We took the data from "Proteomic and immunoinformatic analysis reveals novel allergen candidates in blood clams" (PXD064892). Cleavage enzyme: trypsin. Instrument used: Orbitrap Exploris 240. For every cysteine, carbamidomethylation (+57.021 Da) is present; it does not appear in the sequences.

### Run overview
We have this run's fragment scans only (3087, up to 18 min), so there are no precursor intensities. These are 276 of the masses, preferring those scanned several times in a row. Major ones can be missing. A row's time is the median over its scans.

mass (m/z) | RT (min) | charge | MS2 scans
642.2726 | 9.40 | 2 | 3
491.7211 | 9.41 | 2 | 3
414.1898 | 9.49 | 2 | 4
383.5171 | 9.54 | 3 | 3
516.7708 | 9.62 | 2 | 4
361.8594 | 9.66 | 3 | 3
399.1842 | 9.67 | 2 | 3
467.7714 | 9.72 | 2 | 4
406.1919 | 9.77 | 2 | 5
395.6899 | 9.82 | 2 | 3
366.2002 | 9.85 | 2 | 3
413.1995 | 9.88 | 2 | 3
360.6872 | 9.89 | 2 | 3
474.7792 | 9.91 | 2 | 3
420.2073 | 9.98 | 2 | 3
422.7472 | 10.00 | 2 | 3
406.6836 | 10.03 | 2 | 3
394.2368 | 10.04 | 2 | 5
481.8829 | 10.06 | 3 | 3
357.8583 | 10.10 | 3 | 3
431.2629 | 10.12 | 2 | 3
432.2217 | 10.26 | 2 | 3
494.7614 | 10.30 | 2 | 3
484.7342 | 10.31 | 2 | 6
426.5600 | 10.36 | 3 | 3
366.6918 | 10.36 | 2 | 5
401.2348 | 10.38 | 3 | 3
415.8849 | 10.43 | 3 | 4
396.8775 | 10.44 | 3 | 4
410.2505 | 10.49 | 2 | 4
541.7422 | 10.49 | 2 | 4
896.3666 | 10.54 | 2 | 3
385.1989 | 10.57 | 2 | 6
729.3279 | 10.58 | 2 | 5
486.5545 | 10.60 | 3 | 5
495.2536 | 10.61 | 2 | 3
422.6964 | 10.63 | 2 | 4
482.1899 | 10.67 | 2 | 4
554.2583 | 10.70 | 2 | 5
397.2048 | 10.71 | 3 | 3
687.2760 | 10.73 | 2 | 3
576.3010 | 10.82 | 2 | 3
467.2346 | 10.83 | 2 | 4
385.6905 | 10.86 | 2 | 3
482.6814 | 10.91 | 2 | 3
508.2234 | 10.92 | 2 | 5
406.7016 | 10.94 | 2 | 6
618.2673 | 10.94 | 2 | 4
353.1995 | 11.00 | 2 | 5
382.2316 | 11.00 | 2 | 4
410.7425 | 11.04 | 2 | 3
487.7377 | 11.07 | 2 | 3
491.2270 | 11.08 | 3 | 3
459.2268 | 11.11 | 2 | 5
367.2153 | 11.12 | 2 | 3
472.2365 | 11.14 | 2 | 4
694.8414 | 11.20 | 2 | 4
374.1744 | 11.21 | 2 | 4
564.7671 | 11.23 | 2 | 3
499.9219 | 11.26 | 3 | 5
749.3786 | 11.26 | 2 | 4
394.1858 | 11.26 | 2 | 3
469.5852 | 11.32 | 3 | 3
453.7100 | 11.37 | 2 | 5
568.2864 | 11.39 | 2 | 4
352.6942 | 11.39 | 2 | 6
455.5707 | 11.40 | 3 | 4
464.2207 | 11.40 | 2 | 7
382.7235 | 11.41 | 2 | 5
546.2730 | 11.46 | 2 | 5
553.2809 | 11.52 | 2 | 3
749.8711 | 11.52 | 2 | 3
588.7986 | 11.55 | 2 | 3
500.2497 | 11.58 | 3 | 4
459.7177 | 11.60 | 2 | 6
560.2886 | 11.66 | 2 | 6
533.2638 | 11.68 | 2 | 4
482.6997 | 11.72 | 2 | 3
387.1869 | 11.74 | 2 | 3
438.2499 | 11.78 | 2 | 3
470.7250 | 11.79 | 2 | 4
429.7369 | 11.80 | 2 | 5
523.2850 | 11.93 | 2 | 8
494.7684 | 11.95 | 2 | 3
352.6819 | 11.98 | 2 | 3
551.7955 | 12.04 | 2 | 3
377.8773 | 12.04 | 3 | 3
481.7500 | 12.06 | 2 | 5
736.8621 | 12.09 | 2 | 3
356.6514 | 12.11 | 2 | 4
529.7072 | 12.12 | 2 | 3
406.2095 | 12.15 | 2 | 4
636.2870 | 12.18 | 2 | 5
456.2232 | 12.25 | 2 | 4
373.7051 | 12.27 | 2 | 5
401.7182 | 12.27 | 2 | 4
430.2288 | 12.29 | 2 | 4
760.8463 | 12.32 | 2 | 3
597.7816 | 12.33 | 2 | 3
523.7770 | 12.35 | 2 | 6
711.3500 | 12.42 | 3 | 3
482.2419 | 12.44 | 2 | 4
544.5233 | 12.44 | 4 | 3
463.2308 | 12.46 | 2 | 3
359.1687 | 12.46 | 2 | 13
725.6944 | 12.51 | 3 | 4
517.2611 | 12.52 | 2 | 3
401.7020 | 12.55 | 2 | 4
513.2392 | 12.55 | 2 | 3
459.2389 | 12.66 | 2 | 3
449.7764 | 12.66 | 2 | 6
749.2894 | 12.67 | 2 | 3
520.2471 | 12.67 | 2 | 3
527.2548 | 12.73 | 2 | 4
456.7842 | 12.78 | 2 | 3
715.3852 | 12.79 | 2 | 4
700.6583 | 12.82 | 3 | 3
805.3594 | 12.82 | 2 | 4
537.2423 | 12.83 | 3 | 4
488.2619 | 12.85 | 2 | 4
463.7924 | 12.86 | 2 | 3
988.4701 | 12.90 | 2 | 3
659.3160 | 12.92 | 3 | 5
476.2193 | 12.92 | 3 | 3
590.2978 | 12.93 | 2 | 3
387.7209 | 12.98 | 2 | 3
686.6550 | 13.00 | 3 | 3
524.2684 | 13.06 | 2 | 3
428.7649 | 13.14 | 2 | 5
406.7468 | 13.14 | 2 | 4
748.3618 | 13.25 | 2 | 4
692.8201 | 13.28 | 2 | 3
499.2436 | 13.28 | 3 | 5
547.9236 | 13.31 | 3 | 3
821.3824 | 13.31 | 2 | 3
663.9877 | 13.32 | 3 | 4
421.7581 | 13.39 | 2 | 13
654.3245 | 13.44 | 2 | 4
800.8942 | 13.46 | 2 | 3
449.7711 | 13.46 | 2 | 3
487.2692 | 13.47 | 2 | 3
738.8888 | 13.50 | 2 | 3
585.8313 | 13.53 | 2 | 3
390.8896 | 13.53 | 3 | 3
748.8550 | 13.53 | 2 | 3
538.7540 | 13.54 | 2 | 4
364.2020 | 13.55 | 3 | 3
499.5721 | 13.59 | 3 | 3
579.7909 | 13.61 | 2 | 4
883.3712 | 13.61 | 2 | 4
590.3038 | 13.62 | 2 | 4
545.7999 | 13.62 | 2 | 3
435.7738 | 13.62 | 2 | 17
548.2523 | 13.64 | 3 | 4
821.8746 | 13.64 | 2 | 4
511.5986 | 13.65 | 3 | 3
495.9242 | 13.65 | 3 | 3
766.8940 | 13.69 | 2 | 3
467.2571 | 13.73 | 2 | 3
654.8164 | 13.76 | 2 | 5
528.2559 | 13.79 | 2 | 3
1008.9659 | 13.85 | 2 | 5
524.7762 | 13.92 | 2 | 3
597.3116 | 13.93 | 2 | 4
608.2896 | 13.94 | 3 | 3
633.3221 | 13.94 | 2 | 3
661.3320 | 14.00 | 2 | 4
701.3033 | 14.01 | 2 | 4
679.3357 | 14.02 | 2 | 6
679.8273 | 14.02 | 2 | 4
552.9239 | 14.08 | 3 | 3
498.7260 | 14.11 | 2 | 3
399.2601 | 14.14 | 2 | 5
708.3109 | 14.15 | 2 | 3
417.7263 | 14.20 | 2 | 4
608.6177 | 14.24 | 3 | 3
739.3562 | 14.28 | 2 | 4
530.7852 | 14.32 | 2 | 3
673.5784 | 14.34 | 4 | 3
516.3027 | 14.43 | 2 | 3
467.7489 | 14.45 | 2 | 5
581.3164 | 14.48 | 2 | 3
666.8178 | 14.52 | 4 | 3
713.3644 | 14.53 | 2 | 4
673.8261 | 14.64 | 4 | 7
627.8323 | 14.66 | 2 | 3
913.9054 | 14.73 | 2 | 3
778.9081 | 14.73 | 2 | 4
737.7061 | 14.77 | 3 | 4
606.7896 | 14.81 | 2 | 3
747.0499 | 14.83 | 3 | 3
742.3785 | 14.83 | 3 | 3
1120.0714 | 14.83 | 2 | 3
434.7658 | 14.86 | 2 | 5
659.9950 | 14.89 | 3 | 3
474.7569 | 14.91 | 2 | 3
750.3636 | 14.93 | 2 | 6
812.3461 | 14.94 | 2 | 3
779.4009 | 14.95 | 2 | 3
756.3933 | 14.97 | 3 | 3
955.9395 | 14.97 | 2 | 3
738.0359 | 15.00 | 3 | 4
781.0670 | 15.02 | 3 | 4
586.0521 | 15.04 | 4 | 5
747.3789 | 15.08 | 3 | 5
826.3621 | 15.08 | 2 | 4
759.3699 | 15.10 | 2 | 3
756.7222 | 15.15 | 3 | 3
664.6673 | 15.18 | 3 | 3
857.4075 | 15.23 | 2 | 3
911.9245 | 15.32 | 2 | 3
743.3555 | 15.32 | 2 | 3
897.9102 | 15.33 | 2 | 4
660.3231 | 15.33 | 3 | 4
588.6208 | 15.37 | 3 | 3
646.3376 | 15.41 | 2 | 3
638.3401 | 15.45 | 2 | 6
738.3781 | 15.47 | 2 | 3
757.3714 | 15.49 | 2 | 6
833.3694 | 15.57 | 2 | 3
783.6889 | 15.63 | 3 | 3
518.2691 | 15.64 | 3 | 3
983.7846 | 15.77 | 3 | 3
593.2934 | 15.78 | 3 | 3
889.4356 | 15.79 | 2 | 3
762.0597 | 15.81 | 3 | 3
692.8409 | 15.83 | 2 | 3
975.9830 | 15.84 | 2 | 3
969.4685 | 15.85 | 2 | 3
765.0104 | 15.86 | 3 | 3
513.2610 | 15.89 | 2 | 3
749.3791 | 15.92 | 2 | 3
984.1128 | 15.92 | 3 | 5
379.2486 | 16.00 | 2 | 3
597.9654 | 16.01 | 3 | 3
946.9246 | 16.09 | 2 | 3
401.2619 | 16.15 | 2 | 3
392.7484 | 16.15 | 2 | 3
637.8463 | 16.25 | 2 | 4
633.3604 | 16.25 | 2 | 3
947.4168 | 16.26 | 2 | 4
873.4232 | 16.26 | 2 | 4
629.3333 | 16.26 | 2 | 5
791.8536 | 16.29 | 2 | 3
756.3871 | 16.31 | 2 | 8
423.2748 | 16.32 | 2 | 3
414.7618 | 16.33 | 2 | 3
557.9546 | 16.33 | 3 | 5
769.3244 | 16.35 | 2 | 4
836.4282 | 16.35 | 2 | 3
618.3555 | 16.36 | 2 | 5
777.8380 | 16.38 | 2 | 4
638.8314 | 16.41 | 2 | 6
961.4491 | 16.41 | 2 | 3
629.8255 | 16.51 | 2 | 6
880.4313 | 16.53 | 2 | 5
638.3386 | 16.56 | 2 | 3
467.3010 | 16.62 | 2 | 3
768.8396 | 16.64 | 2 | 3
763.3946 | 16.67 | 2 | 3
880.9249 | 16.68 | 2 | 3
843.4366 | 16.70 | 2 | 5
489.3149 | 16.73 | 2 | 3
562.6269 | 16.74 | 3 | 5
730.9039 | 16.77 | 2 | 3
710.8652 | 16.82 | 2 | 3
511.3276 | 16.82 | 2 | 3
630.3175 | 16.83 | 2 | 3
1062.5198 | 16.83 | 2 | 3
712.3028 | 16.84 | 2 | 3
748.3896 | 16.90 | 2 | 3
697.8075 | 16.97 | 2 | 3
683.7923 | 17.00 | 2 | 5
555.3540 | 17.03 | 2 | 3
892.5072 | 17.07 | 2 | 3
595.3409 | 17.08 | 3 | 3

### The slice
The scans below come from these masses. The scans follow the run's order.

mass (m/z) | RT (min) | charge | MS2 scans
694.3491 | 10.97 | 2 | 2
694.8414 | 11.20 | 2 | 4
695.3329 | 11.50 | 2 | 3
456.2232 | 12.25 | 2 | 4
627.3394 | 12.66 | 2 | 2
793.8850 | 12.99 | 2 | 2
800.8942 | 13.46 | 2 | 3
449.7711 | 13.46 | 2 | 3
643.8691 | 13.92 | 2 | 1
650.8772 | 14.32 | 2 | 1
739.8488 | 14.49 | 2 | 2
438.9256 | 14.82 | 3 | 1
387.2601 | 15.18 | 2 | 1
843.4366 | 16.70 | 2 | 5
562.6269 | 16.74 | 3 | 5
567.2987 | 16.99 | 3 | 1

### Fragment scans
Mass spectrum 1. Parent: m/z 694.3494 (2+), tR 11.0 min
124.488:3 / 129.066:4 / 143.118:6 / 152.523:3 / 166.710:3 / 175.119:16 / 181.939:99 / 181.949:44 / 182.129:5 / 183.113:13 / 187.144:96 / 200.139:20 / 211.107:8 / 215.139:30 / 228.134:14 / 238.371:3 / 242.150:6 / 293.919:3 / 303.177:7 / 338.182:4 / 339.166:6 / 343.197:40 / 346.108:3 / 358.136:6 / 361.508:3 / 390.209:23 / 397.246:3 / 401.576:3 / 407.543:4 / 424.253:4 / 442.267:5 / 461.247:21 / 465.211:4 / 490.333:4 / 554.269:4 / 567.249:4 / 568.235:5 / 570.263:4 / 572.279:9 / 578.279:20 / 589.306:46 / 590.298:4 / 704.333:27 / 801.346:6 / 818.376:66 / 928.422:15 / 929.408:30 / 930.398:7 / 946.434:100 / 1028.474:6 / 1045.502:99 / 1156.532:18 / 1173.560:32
Fragment annotation:
mz,ion
175.119,y1
187.144,a2
200.139,internal QV-CO
215.139,b2
228.134,internal QV
242.150,internal LQ
303.177,y2
343.197,b3
358.136,internal QND
390.209,y3
424.253,b4-H2O
442.267,b4
461.247,y4
465.211,y8-NH3++
572.279,y5-NH3
578.279,y10-H2O++
589.306,y5
704.333,y6
801.346,y7-NH3
818.376,y7
928.422,y8-H2O
929.408,y8-NH3
946.434,y8
1028.474,y9-NH3
1045.502,y9
1156.532,y10-NH3
1173.560,y10
Best hit: TLQVQNDQASQR
Estimated confidence: confident
Not ruled out: none close

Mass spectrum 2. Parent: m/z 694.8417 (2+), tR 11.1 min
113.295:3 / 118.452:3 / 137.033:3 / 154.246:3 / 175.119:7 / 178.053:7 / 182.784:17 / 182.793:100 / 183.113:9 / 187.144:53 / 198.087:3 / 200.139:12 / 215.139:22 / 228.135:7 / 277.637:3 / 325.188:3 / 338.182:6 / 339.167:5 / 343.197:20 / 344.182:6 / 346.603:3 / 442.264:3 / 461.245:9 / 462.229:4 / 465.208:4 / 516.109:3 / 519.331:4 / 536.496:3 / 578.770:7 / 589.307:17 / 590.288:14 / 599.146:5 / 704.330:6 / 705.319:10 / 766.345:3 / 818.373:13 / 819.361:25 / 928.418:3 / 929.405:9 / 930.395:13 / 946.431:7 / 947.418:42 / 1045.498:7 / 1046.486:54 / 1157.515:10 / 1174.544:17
Fragment annotation:
mz,ion
175.119,y1
187.144,a2
200.139,internal QV-CO
215.139,b2
228.135,internal QV
325.188,b3-H2O
343.197,b3
442.264,b4
461.245,y4
465.208,y8-H2O++
578.770,y10-H2O++
589.307,y5
704.330,y6
819.361,y7
929.405,y8-H2O
930.395,y8-NH3
947.418,y8
1046.486,y9
1157.515,y10-NH3
1174.544,y10
Best hit: TLQVQN[+0.9840]DQASQR
Estimated confidence: doubtful
Not ruled out: TLQVQNDQ[+0.9840]ASQR [doubtful]; TLQVQ[+0.9840]NDQASQR [doubtful]; TLQVQNDQASQ[+0.9840]R [doubtful]

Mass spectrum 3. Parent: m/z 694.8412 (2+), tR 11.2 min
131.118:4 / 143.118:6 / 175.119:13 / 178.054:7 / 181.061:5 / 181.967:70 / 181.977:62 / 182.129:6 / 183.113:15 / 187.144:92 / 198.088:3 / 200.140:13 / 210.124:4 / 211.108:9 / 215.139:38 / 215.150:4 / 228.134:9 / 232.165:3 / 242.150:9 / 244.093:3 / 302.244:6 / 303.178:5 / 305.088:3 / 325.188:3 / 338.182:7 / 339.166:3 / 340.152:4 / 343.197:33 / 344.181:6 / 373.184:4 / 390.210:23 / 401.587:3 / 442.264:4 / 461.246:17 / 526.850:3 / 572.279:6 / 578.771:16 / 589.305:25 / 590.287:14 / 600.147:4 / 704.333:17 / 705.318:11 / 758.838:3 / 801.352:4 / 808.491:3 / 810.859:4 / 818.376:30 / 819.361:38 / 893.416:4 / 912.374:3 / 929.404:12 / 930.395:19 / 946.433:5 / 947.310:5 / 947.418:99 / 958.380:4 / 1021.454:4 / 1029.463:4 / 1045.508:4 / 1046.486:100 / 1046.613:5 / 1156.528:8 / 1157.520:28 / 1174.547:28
Compared with scan 1, this peptide measures about 0.98 Da heavier. Shared peaks include scan 1's b3, b4, y1, y2, y3, y4, y5 and y6. Shifted by that mass: scan 1's y7 to 819.361, y8 to 947.418, y9 to 1046.486, y10 to 1174.547.
Fragment annotation:
mz,ion
175.119,y1
187.144,a2
200.140,internal QV-CO
215.139,b2
228.134,internal QV
242.150,internal LQ
244.093,internal QN[+0.9840]
303.178,y2
325.188,b3-H2O
343.197,b3
373.184,y3-NH3
390.210,y3
442.264,b4
461.246,y4
572.279,y5-NH3
578.771,y10-H2O++
589.305,y5
704.333,y6
801.352,y7-H2O
819.361,y7
929.404,y8-H2O
930.395,y8-NH3
947.418,y8
1029.463,y9-NH3
1046.486,y9
1156.528,y10-H2O
1157.520,y10-NH3
1174.547,y10
Best hit: TLQVQN[+0.9840]DQASQR
Estimated confidence: leaning
Not ruled out: TLQVQ[+0.9840]NDQASQR [doubtful]; TLQVQNDQ[+0.9840]ASQR [doubtful]

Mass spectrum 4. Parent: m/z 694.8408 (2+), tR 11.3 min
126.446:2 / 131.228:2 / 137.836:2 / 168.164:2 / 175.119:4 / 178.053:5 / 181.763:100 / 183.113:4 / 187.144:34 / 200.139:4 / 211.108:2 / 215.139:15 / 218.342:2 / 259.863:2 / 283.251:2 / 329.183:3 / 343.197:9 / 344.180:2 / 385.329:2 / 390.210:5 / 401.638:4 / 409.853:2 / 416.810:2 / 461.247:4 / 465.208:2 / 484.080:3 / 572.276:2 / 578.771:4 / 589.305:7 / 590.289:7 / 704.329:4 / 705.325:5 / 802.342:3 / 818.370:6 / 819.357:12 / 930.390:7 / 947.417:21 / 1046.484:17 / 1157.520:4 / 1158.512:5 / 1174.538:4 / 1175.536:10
Against scan 1, this peptide measures about 0.98 Da heavier. The peaks in common include that scan's b2, b3, y1, y3, y4, y5 and y6. Moved by the same mass: that scan's y7 to 819.357, y8 to 947.417, y9 to 1046.484, y10 to 1174.538.
Fragment annotation:
mz,ion
175.119,y1
187.144,a2
215.139,b2
343.197,b3
390.210,y3
461.247,y4
465.208,y8-H2O++
572.276,y5-NH3
578.771,y10-H2O++
589.305,y5
704.329,y6
819.357,y7
930.390,y8-NH3
947.417,y8
1046.484,y9
1157.520,y10-NH3
1174.538,y10
Best hit: TLQVQN[+0.9840]DQASQR
Estimated confidence: leaning
Not ruled out: TLQVQNDQ[+0.9840]ASQR [doubtful]; TLQVQ[+0.9840]NDQASQR [doubtful]

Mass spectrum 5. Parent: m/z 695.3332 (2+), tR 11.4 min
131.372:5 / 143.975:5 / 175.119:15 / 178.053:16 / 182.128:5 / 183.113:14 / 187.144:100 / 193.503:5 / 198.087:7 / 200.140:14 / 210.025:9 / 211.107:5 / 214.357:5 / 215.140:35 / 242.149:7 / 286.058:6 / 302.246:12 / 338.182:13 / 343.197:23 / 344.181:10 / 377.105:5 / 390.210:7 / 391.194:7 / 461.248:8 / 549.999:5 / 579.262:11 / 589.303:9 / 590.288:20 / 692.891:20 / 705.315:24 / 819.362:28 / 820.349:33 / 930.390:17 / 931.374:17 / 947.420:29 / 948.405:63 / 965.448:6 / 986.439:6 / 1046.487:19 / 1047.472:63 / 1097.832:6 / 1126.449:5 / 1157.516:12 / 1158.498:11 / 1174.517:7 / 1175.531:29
Compared with scan 1, this peptide measures about 1.97 Da heavier. Recurring here: that scan's b2, b3, y1, y3 and y4. Moved by the same mass: scan 1's y7 to 820.349, y8 to 948.405, y9 to 1047.472, y10 to 1175.531.
Fragment annotation:
mz,ion
175.119,y1
187.144,a2
215.140,b2
242.149,internal LQ
343.197,b3
390.210,y3
461.248,y4
579.262,y10-H2O++
590.288,y5
705.315,y6
820.349,y7
930.390,y8-H2O
931.374,y8-NH3
948.405,y8
1047.472,y9
1157.516,y10-H2O
1158.498,y10-NH3
1175.531,y10
Best hit: TLQVQN[+0.9840]DQ[+0.9840]ASQR
Estimated confidence: tentative
Not ruled out: TLQVQ[+0.9840]NDQ[+0.9840]ASQR [tentative]

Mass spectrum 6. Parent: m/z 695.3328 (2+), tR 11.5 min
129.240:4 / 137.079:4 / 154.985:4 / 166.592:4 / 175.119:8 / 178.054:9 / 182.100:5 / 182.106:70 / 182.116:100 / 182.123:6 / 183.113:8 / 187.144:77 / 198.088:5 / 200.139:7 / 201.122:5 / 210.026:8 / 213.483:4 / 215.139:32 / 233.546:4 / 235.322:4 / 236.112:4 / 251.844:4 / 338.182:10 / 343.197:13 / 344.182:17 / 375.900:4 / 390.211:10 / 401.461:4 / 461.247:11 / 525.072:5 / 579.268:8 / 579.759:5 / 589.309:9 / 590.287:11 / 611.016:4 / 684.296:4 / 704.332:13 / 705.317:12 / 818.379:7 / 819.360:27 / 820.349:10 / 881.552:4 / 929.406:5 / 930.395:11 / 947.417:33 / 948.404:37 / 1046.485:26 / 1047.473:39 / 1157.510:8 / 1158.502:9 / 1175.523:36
Against scan 1, this peptide measures about 1.97 Da heavier. Shared peaks include scan 1's b2, b3, y1, y3, y4, y5 and y6. Moved by the same mass: that scan's y8 to 948.404, y9 to 1047.473, y10 to 1175.523.
Fragment annotation:
mz,ion
175.119,y1
187.144,a2
215.139,b2
343.197,b3
390.211,y3
461.247,y4
579.268,y10-H2O++
579.759,y10-NH3++
589.309,y5
704.332,y6
819.360,y7
930.395,y8-H2O
948.404,y8
1047.473,y9
1157.510,y10-H2O
1158.502,y10-NH3
1175.523,y10
Best hit: TLQVQ[+0.9840]N[+0.9840]DQASQR
Estimated confidence: leaning
Not ruled out: TLQVQ[+0.9840]NDQ[+0.9840]ASQR [doubtful]; TLQ[+0.9840]VQN[+0.9840]DQASQR [doubtful]

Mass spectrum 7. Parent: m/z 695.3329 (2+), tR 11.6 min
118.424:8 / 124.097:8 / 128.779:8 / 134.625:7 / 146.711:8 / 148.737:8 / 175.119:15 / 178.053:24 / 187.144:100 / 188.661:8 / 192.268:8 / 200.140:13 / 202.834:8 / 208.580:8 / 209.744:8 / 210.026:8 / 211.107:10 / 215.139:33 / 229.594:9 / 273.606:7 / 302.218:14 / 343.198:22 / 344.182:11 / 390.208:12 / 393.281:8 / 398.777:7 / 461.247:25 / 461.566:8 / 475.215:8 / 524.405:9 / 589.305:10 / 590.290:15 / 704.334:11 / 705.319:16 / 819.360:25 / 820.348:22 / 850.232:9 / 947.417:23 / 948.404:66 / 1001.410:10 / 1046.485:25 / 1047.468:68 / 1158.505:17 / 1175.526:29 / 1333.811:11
Relative to scan 1, the neutral mass is about 1.97 Da heavier. Shared peaks include scan 1's b2, b3, y1, y3 and y4. Shifted by that mass: scan 1's y8 to 948.404, y9 to 1047.468, y10 to 1175.526.
Fragment annotation:
mz,ion
175.119,y1
187.144,a2
215.139,b2
343.198,b3
390.208,y3
461.247,y4
590.290,y5
705.319,y6
819.360,y7
948.404,y8
1047.468,y9
1158.505,y10-NH3
1175.526,y10
Best hit: TLQVQ[+0.9840]NDQ[+0.9840]ASQR
Estimated confidence: tentative
Not ruled out: TLQVQ[+0.9840]N[+0.9840]DQASQR [doubtful]; TLQVQN[+0.9840]DQ[+0.9840]ASQR [doubtful]

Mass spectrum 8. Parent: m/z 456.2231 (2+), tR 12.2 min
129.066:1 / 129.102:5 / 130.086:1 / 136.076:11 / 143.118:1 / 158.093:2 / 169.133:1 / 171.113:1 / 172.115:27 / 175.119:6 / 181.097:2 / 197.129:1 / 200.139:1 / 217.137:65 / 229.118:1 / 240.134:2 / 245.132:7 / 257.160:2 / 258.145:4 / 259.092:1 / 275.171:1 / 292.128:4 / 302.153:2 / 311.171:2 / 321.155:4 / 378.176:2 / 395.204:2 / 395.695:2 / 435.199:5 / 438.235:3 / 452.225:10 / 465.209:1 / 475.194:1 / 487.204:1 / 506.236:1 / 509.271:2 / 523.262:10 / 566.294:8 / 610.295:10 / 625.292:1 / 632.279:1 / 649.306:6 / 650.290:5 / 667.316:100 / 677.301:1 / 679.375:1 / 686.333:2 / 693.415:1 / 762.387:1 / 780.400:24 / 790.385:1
Fragment annotation:
mz,ion
136.076,immonium Y
158.093,y1-NH3
175.119,y1
217.137,a2
245.132,b2
321.155,y2-NH3
435.199,y3-NH3
452.225,y3
649.306,y5-H2O
650.290,y5-NH3
667.316,y5
762.387,y6-H2O
780.400,y6
Best hit: MISQNYR
Estimated confidence: fairly confident
Not ruled out: none close

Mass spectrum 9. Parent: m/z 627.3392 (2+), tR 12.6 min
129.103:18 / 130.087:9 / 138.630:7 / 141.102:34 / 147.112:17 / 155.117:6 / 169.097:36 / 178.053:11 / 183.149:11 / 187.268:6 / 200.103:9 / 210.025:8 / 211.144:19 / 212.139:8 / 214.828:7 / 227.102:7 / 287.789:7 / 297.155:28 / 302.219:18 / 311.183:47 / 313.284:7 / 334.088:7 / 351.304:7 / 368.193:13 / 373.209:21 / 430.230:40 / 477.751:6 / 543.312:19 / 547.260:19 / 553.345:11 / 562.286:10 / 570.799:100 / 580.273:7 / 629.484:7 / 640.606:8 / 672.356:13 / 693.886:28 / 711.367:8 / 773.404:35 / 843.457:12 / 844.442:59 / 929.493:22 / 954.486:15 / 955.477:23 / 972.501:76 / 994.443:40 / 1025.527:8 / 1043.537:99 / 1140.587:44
Fragment annotation:
mz,ion
129.103,y1-H2O
130.087,y1-NH3
141.102,internal PA-CO
147.112,y1
169.097,internal PA
183.149,a2
200.103,internal AQ
211.144,b2
227.102,internal PE
297.155,internal PAQ
368.193,internal PAQA
373.209,y3
430.230,y4
477.751,y9-H2O++
543.312,y5
562.286,y11-NH3++
570.799,y11++
672.356,y6
711.367,b7
773.404,y7
844.442,y8
954.486,y9-H2O
955.477,y9-NH3
972.501,y9
1025.527,y10-H2O
1043.537,y10
1140.587,y11
Best hit: IPAQATQ[+0.9840]LGPEK
Estimated confidence: confident
Not ruled out: none close

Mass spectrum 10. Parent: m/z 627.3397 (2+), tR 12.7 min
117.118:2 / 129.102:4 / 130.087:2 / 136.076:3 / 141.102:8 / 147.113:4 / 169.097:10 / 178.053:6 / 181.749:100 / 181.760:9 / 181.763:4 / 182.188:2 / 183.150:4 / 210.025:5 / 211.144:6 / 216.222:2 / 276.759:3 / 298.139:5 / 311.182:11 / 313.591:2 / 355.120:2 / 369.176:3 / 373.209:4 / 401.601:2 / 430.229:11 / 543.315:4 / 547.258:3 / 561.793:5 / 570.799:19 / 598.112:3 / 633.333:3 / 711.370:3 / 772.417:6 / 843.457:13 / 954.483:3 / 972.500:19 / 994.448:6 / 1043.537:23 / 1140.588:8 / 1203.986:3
The same precursor as scan 9 and at about the same time. A modification may sit on another residue here, which would move the fragments between the two sites. Recurring here: that scan's y1, y3, y4, y5, y9, y10, y11 and y11++.
Fragment annotation:
mz,ion
129.102,y1-H2O
130.087,y1-NH3
141.102,internal PA-CO
147.113,y1
169.097,internal PA
183.150,a2
211.144,b2
298.139,internal PAQ[+0.9840]
369.176,internal PAQ[+0.9840]A
373.209,y3
430.229,y4
543.315,y5
561.793,y11-H2O++
570.799,y11++
711.370,b7
772.417,y7
843.457,y8
954.483,y9-H2O
972.500,y9
1043.537,y10
1140.588,y11
Best hit: IPAQ[+0.9840]ATQLGPEK
Estimated confidence: confident
Not ruled out: none close

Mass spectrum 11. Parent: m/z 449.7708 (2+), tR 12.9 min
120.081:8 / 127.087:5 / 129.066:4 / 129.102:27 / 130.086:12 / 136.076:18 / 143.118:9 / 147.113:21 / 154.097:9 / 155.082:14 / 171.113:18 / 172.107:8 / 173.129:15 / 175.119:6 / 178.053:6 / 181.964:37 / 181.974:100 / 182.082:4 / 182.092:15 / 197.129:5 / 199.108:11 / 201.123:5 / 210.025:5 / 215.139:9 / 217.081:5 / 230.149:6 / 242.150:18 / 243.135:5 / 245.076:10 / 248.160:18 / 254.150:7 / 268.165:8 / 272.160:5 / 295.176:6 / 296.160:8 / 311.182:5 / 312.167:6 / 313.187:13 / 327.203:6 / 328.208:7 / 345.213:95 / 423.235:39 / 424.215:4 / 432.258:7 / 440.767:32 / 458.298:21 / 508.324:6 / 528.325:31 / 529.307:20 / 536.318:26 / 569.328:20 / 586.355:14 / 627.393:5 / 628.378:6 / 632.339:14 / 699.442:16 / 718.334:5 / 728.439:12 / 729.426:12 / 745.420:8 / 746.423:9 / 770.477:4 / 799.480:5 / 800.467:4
Fragment annotation:
mz,ion
129.102,y1-H2O
130.086,y1-NH3
147.113,y1
171.113,internal PT-CO
172.107,a2
182.092,b2-H2O
199.108,internal PT
230.149,y2-H2O
242.150,internal LQ
248.160,y2
295.176,b3-H2O
296.160,b3-NH3
313.187,b3
327.203,y3-H2O
345.213,y3
423.235,b4-H2O
424.215,b4-NH3
440.767,prec-H2O++
458.298,y4
536.318,b5-H2O
569.328,y5-NH3
586.355,y5
699.442,y6
770.477,y7
Best hit: QALQIPTK
Estimated confidence: confident
Not ruled out: none close

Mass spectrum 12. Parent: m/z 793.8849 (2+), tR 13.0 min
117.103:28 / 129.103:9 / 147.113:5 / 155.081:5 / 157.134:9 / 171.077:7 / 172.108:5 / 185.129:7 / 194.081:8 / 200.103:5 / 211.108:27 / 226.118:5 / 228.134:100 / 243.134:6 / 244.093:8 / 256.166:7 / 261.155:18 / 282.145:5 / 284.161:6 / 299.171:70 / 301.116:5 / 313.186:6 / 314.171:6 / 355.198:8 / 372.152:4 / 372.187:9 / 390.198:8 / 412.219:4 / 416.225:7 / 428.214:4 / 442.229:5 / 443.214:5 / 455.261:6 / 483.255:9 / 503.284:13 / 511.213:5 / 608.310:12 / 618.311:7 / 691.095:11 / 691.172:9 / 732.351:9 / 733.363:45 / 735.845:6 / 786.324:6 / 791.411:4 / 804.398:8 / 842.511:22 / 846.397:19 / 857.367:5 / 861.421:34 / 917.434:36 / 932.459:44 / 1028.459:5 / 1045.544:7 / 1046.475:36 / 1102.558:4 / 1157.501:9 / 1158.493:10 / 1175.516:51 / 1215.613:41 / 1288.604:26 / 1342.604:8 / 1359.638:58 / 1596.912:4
Fragment annotation:
mz,ion
129.103,y1-H2O
147.113,y1
157.134,internal AL-CO
172.108,internal QA-CO
185.129,internal AL
200.103,internal QA
211.108,b2-NH3
228.134,b2
243.134,internal LE
244.093,internal EN
261.155,y2
282.145,b3-NH3
299.171,b3
313.186,internal QAL
314.171,internal ALE
372.187,y3-H2O
390.198,y3
442.229,internal QALE
443.214,internal ALEE
503.284,y4
618.311,y5
732.351,y6
735.845,y13-NH3++
846.397,y7
917.434,y8
1028.459,y9-H2O
1046.475,y9
1157.501,y10-H2O
1158.493,y10-NH3
1175.516,y10
1288.604,y11
1342.604,y12-NH3
1359.638,y12
Best hit: VQALEEANNDLENK
Estimated confidence: confident
Not ruled out: none close

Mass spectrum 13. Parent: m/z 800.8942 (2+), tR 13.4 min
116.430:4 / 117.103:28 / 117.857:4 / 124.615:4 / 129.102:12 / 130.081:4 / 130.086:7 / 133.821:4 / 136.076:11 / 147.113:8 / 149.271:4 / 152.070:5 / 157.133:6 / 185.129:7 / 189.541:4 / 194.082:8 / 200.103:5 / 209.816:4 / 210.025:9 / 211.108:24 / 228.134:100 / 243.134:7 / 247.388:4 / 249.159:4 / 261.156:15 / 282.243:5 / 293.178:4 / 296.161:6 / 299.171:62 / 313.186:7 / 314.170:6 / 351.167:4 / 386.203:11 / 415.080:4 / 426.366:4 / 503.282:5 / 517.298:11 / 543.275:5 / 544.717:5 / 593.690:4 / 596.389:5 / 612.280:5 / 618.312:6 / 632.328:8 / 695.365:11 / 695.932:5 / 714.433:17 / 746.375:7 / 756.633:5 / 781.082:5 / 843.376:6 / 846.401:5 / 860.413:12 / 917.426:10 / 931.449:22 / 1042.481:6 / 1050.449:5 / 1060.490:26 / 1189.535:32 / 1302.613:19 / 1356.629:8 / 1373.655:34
Against scan 12, the neutral mass is about 14.02 Da heavier. Shared peaks include that scan's b2, b3, y1 and y2. Moved by the same mass: scan 12's y4 to 517.298, y5 to 632.328, y6 to 746.375, y7 to 860.413, y8 to 931.449.
Fragment annotation:
mz,ion
129.102,y1-H2O
130.086,y1-NH3
147.113,y1
157.133,internal AL-CO
185.129,internal AL
200.103,internal QA
211.108,b2-NH3
228.134,b2
243.134,internal LE
261.156,y2
296.161,internal ALE-H2O
299.171,b3
313.186,internal QAL
314.170,internal ALE
386.203,y3-H2O
517.298,y4
632.328,y5
746.375,y6
860.413,y7
931.449,y8
1042.481,y9-H2O
1060.490,y9
1189.535,y10
1302.613,y11
1356.629,y12-NH3
1373.655,y12
Best hit: VQALEEANNDLE[+14.0157]NK
Estimated confidence: fairly confident
Not ruled out: none close

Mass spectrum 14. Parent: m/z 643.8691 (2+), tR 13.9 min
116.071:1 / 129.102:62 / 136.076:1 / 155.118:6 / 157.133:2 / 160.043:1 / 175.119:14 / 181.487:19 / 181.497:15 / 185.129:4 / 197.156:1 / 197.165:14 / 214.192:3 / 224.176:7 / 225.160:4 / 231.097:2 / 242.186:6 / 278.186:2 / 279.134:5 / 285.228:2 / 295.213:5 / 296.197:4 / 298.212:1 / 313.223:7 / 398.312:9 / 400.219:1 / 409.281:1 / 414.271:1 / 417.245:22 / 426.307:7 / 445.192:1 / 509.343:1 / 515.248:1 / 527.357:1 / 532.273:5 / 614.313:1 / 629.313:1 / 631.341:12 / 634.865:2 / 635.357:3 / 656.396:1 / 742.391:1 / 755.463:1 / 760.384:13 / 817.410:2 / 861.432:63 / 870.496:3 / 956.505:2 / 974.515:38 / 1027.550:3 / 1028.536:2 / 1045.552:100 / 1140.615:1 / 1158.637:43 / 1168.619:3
Fragment annotation:
mz,ion
157.133,internal LA-CO
175.119,y1
185.129,internal LA
214.192,a2
224.176,b2-H2O
225.160,b2-NH3
231.097,internal TE
242.186,b2
285.228,a3
295.213,b3-H2O
296.197,b3-NH3
298.212,internal LAI
313.223,b3
398.312,a4
400.219,y3-NH3
409.281,b4-NH3
417.245,y3
426.307,b4
445.192,internal TEVD
509.343,b5-H2O
515.248,y4-NH3
527.357,b5
532.273,y4
614.313,y5-NH3
631.341,y5
634.865,prec-H2O++
635.357,prec-NH3++
656.396,b6
755.463,b7
760.384,y6
861.432,y7
870.496,b8
956.505,y8-H2O
974.515,y8
1027.550,y9-H2O
1045.552,y9
1158.637,y10
Best hit: KLAITEVDLER
Estimated confidence: confident
Not ruled out: none close

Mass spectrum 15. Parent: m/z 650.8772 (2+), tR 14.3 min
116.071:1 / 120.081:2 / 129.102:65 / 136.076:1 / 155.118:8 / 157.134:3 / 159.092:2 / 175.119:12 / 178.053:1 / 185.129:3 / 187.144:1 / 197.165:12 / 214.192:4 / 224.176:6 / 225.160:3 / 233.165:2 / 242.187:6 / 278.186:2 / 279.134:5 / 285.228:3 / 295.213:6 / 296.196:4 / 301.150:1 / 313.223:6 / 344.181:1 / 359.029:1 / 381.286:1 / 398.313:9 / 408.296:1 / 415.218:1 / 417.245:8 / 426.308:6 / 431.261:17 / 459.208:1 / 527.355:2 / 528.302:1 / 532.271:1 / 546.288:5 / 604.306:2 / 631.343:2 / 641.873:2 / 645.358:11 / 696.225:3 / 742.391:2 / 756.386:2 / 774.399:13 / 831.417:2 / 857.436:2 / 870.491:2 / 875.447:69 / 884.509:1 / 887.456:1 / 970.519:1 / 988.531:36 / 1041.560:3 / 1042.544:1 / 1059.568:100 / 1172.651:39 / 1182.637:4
Against scan 14, this peptide measures about 14.02 Da heavier. Shared peaks include scan 14's b2, b3, b4, b5, b8 and y1. Moved by the same mass: scan 14's y3 to 431.261, y4 to 546.288, y5 to 645.358, y6 to 774.399, y7 to 875.447.
Fragment annotation:
mz,ion
157.134,internal LA-CO
175.119,y1
185.129,internal LA
214.192,a2
224.176,b2-H2O
225.160,b2-NH3
242.187,b2
285.228,a3
295.213,b3-H2O
296.196,b3-NH3
301.150,y2-NH3
313.223,b3
344.181,internal ITE
398.313,a4
408.296,b4-H2O
415.218,internal AITE
426.308,b4
431.261,y3
527.355,b5
546.288,y4
641.873,prec-H2O++
645.358,y5
756.386,y6-H2O
774.399,y6
857.436,y7-H2O
870.491,b8
875.447,y7
970.519,y8-H2O
988.531,y8
1041.560,y9-H2O
1042.544,y9-NH3
1059.568,y9
1172.651,y10
Best hit: KLAITEVDLE[+14.0157]R
Estimated confidence: fairly confident
Not ruled out: none close

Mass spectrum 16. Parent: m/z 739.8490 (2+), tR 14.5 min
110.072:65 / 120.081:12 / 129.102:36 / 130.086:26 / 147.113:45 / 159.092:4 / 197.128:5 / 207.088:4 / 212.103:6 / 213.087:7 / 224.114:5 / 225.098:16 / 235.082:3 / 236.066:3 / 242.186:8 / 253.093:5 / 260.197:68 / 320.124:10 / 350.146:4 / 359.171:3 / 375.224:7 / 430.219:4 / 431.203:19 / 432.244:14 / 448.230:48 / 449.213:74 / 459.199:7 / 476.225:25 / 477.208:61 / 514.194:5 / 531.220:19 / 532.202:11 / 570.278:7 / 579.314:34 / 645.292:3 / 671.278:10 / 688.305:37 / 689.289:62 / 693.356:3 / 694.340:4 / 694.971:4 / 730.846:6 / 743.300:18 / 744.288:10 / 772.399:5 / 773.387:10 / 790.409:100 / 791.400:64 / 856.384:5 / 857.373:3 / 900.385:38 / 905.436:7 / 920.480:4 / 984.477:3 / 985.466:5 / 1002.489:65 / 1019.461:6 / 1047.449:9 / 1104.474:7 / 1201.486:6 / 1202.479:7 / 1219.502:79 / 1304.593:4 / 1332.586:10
Fragment annotation:
mz,ion
110.072,immonium H
120.081,immonium F
129.102,y1-H2O
130.086,y1-NH3
147.113,y1
242.186,y2-H2O
260.197,y2
320.124,internal FGD
375.224,y3
432.244,y4
579.314,y5
730.846,prec-H2O++
900.385,b7
1019.461,a8
1047.449,b8
1104.474,b9
1201.486,b10-H2O
1202.479,b10-NH3
1219.502,b10
1304.593,a11
1332.586,b11
Best hit: NYENEIHFGDIK
Estimated confidence: leaning
Not ruled out: none close

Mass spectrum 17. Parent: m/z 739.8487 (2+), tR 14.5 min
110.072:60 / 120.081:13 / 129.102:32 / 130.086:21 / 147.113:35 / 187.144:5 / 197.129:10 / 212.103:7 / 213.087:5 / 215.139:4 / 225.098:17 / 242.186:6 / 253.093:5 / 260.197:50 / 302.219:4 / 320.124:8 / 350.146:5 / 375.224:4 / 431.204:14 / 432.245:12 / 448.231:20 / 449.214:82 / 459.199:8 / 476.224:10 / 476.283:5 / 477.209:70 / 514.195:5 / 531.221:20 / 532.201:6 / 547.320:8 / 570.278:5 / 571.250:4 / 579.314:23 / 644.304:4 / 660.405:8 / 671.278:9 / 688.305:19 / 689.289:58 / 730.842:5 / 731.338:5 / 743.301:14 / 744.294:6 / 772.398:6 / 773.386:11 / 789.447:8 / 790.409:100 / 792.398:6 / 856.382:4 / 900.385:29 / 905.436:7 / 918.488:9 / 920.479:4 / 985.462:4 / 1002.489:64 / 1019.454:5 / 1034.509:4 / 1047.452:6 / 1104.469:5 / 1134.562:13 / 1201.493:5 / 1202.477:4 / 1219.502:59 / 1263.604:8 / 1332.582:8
Fragment annotation:
mz,ion
110.072,immonium H
120.081,immonium F
129.102,y1-H2O
130.086,y1-NH3
147.113,y1
242.186,y2-H2O
260.197,y2
320.124,internal FGD
375.224,y3
432.245,y4
579.314,y5
730.842,prec-H2O++
731.338,prec-NH3++
900.385,b7
1019.454,a8
1047.452,b8
1104.469,b9
1201.493,b10-H2O
1202.477,b10-NH3
1219.502,b10
1332.582,b11
Best hit: NYENEIHFGDIK
Estimated confidence: leaning
Not ruled out: none close

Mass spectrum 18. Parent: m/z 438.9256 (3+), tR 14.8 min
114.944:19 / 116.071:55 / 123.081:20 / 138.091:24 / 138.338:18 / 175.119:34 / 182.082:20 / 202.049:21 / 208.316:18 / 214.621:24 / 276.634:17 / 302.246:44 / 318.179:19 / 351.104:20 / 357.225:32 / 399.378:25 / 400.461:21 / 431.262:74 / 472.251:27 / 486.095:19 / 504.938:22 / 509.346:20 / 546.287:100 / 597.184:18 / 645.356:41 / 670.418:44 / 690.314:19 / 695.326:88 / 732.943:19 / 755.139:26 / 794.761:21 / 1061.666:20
Against scan 15, this peptide measures about 14.02 Da heavier. Shared peaks include that scan's y1, y3, y4 and y5.
Fragment annotation:
mz,ion
175.119,y1
318.179,y2
431.262,y3
509.346,b5-H2O
546.287,y4
645.356,y5
670.418,b6
Best hit: KLAITE[+14.0157]VDLE[+14.0157]R
Estimated confidence: fairly confident
Not ruled out: none close

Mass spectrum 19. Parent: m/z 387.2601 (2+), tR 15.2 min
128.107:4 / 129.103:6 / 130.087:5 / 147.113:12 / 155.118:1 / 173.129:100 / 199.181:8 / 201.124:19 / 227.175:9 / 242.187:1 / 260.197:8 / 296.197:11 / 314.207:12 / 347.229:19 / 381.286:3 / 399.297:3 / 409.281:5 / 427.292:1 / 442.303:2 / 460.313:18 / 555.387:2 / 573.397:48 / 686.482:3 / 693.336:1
Fragment annotation:
mz,ion
129.103,y1-H2O
130.087,y1-NH3
147.113,y1
173.129,a2
199.181,internal LL-CO
201.124,b2
227.175,internal LL
242.187,y2-H2O
260.197,y2
296.197,b3-H2O
314.207,b3
347.229,y3
399.297,a4
409.281,b4-H2O
427.292,b4
442.303,y4-H2O
460.313,y4
555.387,y5-H2O
573.397,y5
686.482,y6
Best hit: SLLLSIK
Estimated confidence: confident
Not ruled out: none close

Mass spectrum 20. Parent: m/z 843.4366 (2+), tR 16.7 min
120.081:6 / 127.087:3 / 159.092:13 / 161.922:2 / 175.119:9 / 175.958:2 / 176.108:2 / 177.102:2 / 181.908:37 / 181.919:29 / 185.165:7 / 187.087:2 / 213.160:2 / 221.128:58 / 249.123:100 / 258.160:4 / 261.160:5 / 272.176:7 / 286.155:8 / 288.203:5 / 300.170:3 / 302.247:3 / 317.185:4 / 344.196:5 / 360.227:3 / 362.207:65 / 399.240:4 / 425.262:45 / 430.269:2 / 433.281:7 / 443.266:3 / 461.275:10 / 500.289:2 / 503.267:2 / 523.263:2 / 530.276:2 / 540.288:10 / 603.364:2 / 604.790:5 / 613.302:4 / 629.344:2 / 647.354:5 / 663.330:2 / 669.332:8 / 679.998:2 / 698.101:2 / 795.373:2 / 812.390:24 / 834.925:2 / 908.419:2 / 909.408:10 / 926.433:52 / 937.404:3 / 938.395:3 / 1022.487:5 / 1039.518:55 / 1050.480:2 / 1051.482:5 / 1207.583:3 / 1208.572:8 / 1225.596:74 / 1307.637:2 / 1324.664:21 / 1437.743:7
Fragment annotation:
mz,ion
120.081,immonium F
159.092,immonium W
175.119,y1
185.165,internal LV-CO
213.160,internal LV
221.128,a2
249.123,b2
258.160,internal VW-CO
261.160,internal FL
272.176,internal WI-CO
286.155,internal VW
288.203,y2
300.170,internal WI
344.196,b3-H2O
360.227,internal FLV
362.207,b3
399.240,internal LVW
425.262,y3
433.281,a4
443.266,b4-H2O
461.275,b4
523.263,y4-NH3
540.288,y4
604.790,y9-NH3++
613.302,y9++
629.344,b5-H2O
647.354,b5
669.332,y5
812.390,y6
834.925,prec-NH3++
908.419,y7-H2O
909.408,y7-NH3
926.433,y7
1022.487,y8-NH3
1039.518,y8
1207.583,y9-H2O
1208.572,y9-NH3
1225.596,y9
1307.637,y10-NH3
1324.664,y10
1437.743,y11
Best hit: TFLVWINE[+14.0157]EDHLR
Estimated confidence: fairly confident
Not ruled out: none close

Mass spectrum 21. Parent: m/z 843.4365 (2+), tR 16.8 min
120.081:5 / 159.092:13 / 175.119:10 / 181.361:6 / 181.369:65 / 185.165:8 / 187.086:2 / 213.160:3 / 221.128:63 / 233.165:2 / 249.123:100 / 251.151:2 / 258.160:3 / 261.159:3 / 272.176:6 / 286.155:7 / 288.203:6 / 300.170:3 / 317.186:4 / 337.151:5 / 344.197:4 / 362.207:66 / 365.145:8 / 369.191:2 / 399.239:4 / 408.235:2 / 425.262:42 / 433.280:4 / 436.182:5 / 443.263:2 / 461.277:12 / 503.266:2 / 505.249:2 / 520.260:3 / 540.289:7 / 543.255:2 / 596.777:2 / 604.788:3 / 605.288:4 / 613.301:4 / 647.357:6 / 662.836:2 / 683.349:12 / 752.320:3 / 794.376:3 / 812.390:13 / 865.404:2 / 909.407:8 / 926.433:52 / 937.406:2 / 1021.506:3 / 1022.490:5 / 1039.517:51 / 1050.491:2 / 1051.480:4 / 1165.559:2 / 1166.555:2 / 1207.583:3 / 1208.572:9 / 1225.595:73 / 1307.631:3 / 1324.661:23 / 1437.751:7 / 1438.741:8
The same precursor as scan 20 and at about the same time. A modification may sit on another residue here, which would move the fragments between the two sites. Recurring here: scan 20's y4, y6, y7, y8, y9, y9++, y10 and y11.
Fragment annotation:
mz,ion
120.081,immonium F
159.092,immonium W
175.119,y1
185.165,internal LV-CO
213.160,internal LV
221.128,a2
233.165,internal FL-CO
249.123,b2
251.151,internal HL
258.160,internal VW-CO
261.159,internal FL
272.176,internal WI-CO
286.155,internal VW
288.203,y2
300.170,internal WI
344.197,b3-H2O
362.207,b3
399.239,internal LVW
408.235,y3-NH3
425.262,y3
433.280,a4
443.263,b4-H2O
461.277,b4
520.260,y8++
540.289,y4
543.255,internal WINE
604.788,y9-NH3++
605.288,y9-NH3++ 13C
613.301,y9++
647.357,b5
662.836,y10++
683.349,y5
794.376,y6-H2O
812.390,y6
909.407,y7-NH3
926.433,y7
1021.506,y8-H2O
1022.490,y8-NH3
1039.517,y8
1207.583,y9-H2O
1208.572,y9-NH3
1225.595,y9
1307.631,y10-NH3
1324.661,y10
1437.751,y11
Best hit: TFLVWINEE[+14.0157]DHLR
Estimated confidence: fairly confident
Not ruled out: none close

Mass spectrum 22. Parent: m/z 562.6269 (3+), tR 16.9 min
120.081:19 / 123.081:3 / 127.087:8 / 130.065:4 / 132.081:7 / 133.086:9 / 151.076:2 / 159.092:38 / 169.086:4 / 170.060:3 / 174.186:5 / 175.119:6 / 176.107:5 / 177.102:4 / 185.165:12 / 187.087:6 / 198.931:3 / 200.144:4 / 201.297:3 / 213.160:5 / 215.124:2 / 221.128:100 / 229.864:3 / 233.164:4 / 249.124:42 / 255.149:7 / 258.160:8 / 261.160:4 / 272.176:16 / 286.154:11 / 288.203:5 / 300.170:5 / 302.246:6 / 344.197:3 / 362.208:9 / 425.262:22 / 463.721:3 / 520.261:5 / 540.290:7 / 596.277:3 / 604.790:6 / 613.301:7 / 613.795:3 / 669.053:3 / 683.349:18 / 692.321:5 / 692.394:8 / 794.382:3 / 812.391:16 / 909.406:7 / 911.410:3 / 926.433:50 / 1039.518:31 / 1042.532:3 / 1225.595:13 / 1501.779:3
Same neutral mass as scan 20, at another charge and at about the same time. A modification may sit on another residue here, which would move the fragments between the two sites. Recurring here: scan 20's y2, y3, y4, y6, y7, y8, y9 and y9++.
Fragment annotation:
mz,ion
120.081,immonium F
159.092,immonium W
175.119,y1
185.165,internal LV-CO
213.160,internal LV
221.128,a2
233.164,internal FL-CO
249.124,b2
258.160,internal VW-CO
261.160,internal FL
272.176,internal WI-CO
286.154,internal VW
288.203,y2
300.170,internal WI
344.197,b3-H2O
362.208,b3
425.262,y3
463.721,y7++
520.261,y8++
540.290,y4
604.790,y9-NH3++
613.301,y9++
683.349,y5
794.382,y6-H2O
812.391,y6
909.406,y7-NH3
926.433,y7
1039.518,y8
1225.595,y9
Best hit: TFLVWINEE[+14.0157]DHLR
Estimated confidence: fairly confident
Not ruled out: none close

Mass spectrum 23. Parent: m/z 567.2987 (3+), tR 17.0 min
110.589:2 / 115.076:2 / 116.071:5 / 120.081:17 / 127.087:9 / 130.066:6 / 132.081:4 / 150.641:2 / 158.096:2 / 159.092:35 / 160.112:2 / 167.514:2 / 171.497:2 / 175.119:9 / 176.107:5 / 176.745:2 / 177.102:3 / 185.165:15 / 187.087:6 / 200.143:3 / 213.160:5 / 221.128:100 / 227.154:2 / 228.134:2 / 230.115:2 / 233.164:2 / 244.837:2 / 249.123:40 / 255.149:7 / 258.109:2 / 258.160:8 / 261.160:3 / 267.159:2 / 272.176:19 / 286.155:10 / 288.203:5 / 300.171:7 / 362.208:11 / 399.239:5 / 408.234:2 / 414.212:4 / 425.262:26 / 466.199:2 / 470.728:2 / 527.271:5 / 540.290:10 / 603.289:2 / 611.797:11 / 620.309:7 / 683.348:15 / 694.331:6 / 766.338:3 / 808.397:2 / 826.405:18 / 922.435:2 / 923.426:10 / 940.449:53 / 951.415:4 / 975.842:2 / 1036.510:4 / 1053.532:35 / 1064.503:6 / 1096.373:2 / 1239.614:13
Relative to scan 22, this peptide measures about 14.02 Da heavier. Shared peaks include that scan's b2, b3, y1, y2, y3, y4 and y5. Shifted by that mass, divided by the ion's charge: that scan's y6 to 826.405, y7 to 940.449, y7++ to 470.728, y8 to 1053.532, y8++ to 527.271.
Fragment annotation:
mz,ion
120.081,immonium F
159.092,immonium W
175.119,y1
185.165,internal LV-CO
213.160,internal LV
221.128,a2
228.134,internal IN
230.115,internal NE[+14.0157]-CO
233.164,internal FL-CO
249.123,b2
258.109,internal NE[+14.0157]
258.160,internal VW-CO
261.160,internal FL
272.176,internal WI-CO
286.155,internal VW
288.203,y2
300.171,internal WI
362.208,b3
399.239,internal LVW
408.234,y3-NH3
414.212,internal WIN
425.262,y3
470.728,y7++
527.271,y8++
540.290,y4
611.797,y9-NH3++
620.309,y9++
683.348,y5
808.397,y6-H2O
826.405,y6
922.435,y7-H2O
923.426,y7-NH3
940.449,y7
1036.510,y8-NH3
1053.532,y8
1239.614,y9
Best hit: TFLVWINE[+14.0157]E[+14.0157]DHLR
Estimated confidence: fairly confident
Not ruled out: none close

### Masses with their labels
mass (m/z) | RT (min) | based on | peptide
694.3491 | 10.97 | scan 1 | TLQVQNDQASQR
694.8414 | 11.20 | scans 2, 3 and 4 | TLQVQN[+0.9840]DQASQR (site uncertain)
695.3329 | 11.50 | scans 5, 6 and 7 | TLQVQ[+0.9840]N[+0.9840]DQASQR (site uncertain)
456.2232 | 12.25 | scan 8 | MISQNYR
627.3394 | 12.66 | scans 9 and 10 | IPAQ[+0.9840]ATQLGPEK
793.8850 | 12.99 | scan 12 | VQALEEANNDLENK
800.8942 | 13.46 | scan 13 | VQALEEANNDLE[+14.0157]NK
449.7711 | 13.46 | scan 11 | QALQIPTK
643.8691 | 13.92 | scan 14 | KLAITEVDLER
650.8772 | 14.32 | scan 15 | KLAITEVDLE[+14.0157]R
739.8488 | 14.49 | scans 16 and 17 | NYENEIHFGDIK (uncertain)
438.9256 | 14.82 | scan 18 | KLAITE[+14.0157]VDLE[+14.0157]R
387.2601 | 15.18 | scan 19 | SLLLSIK
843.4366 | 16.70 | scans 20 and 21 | TFLVWINEE[+14.0157]DHLR
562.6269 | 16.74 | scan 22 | TFLVWINEE[+14.0157]DHLR
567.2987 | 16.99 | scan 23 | TFLVWINE[+14.0157]E[+14.0157]DHLR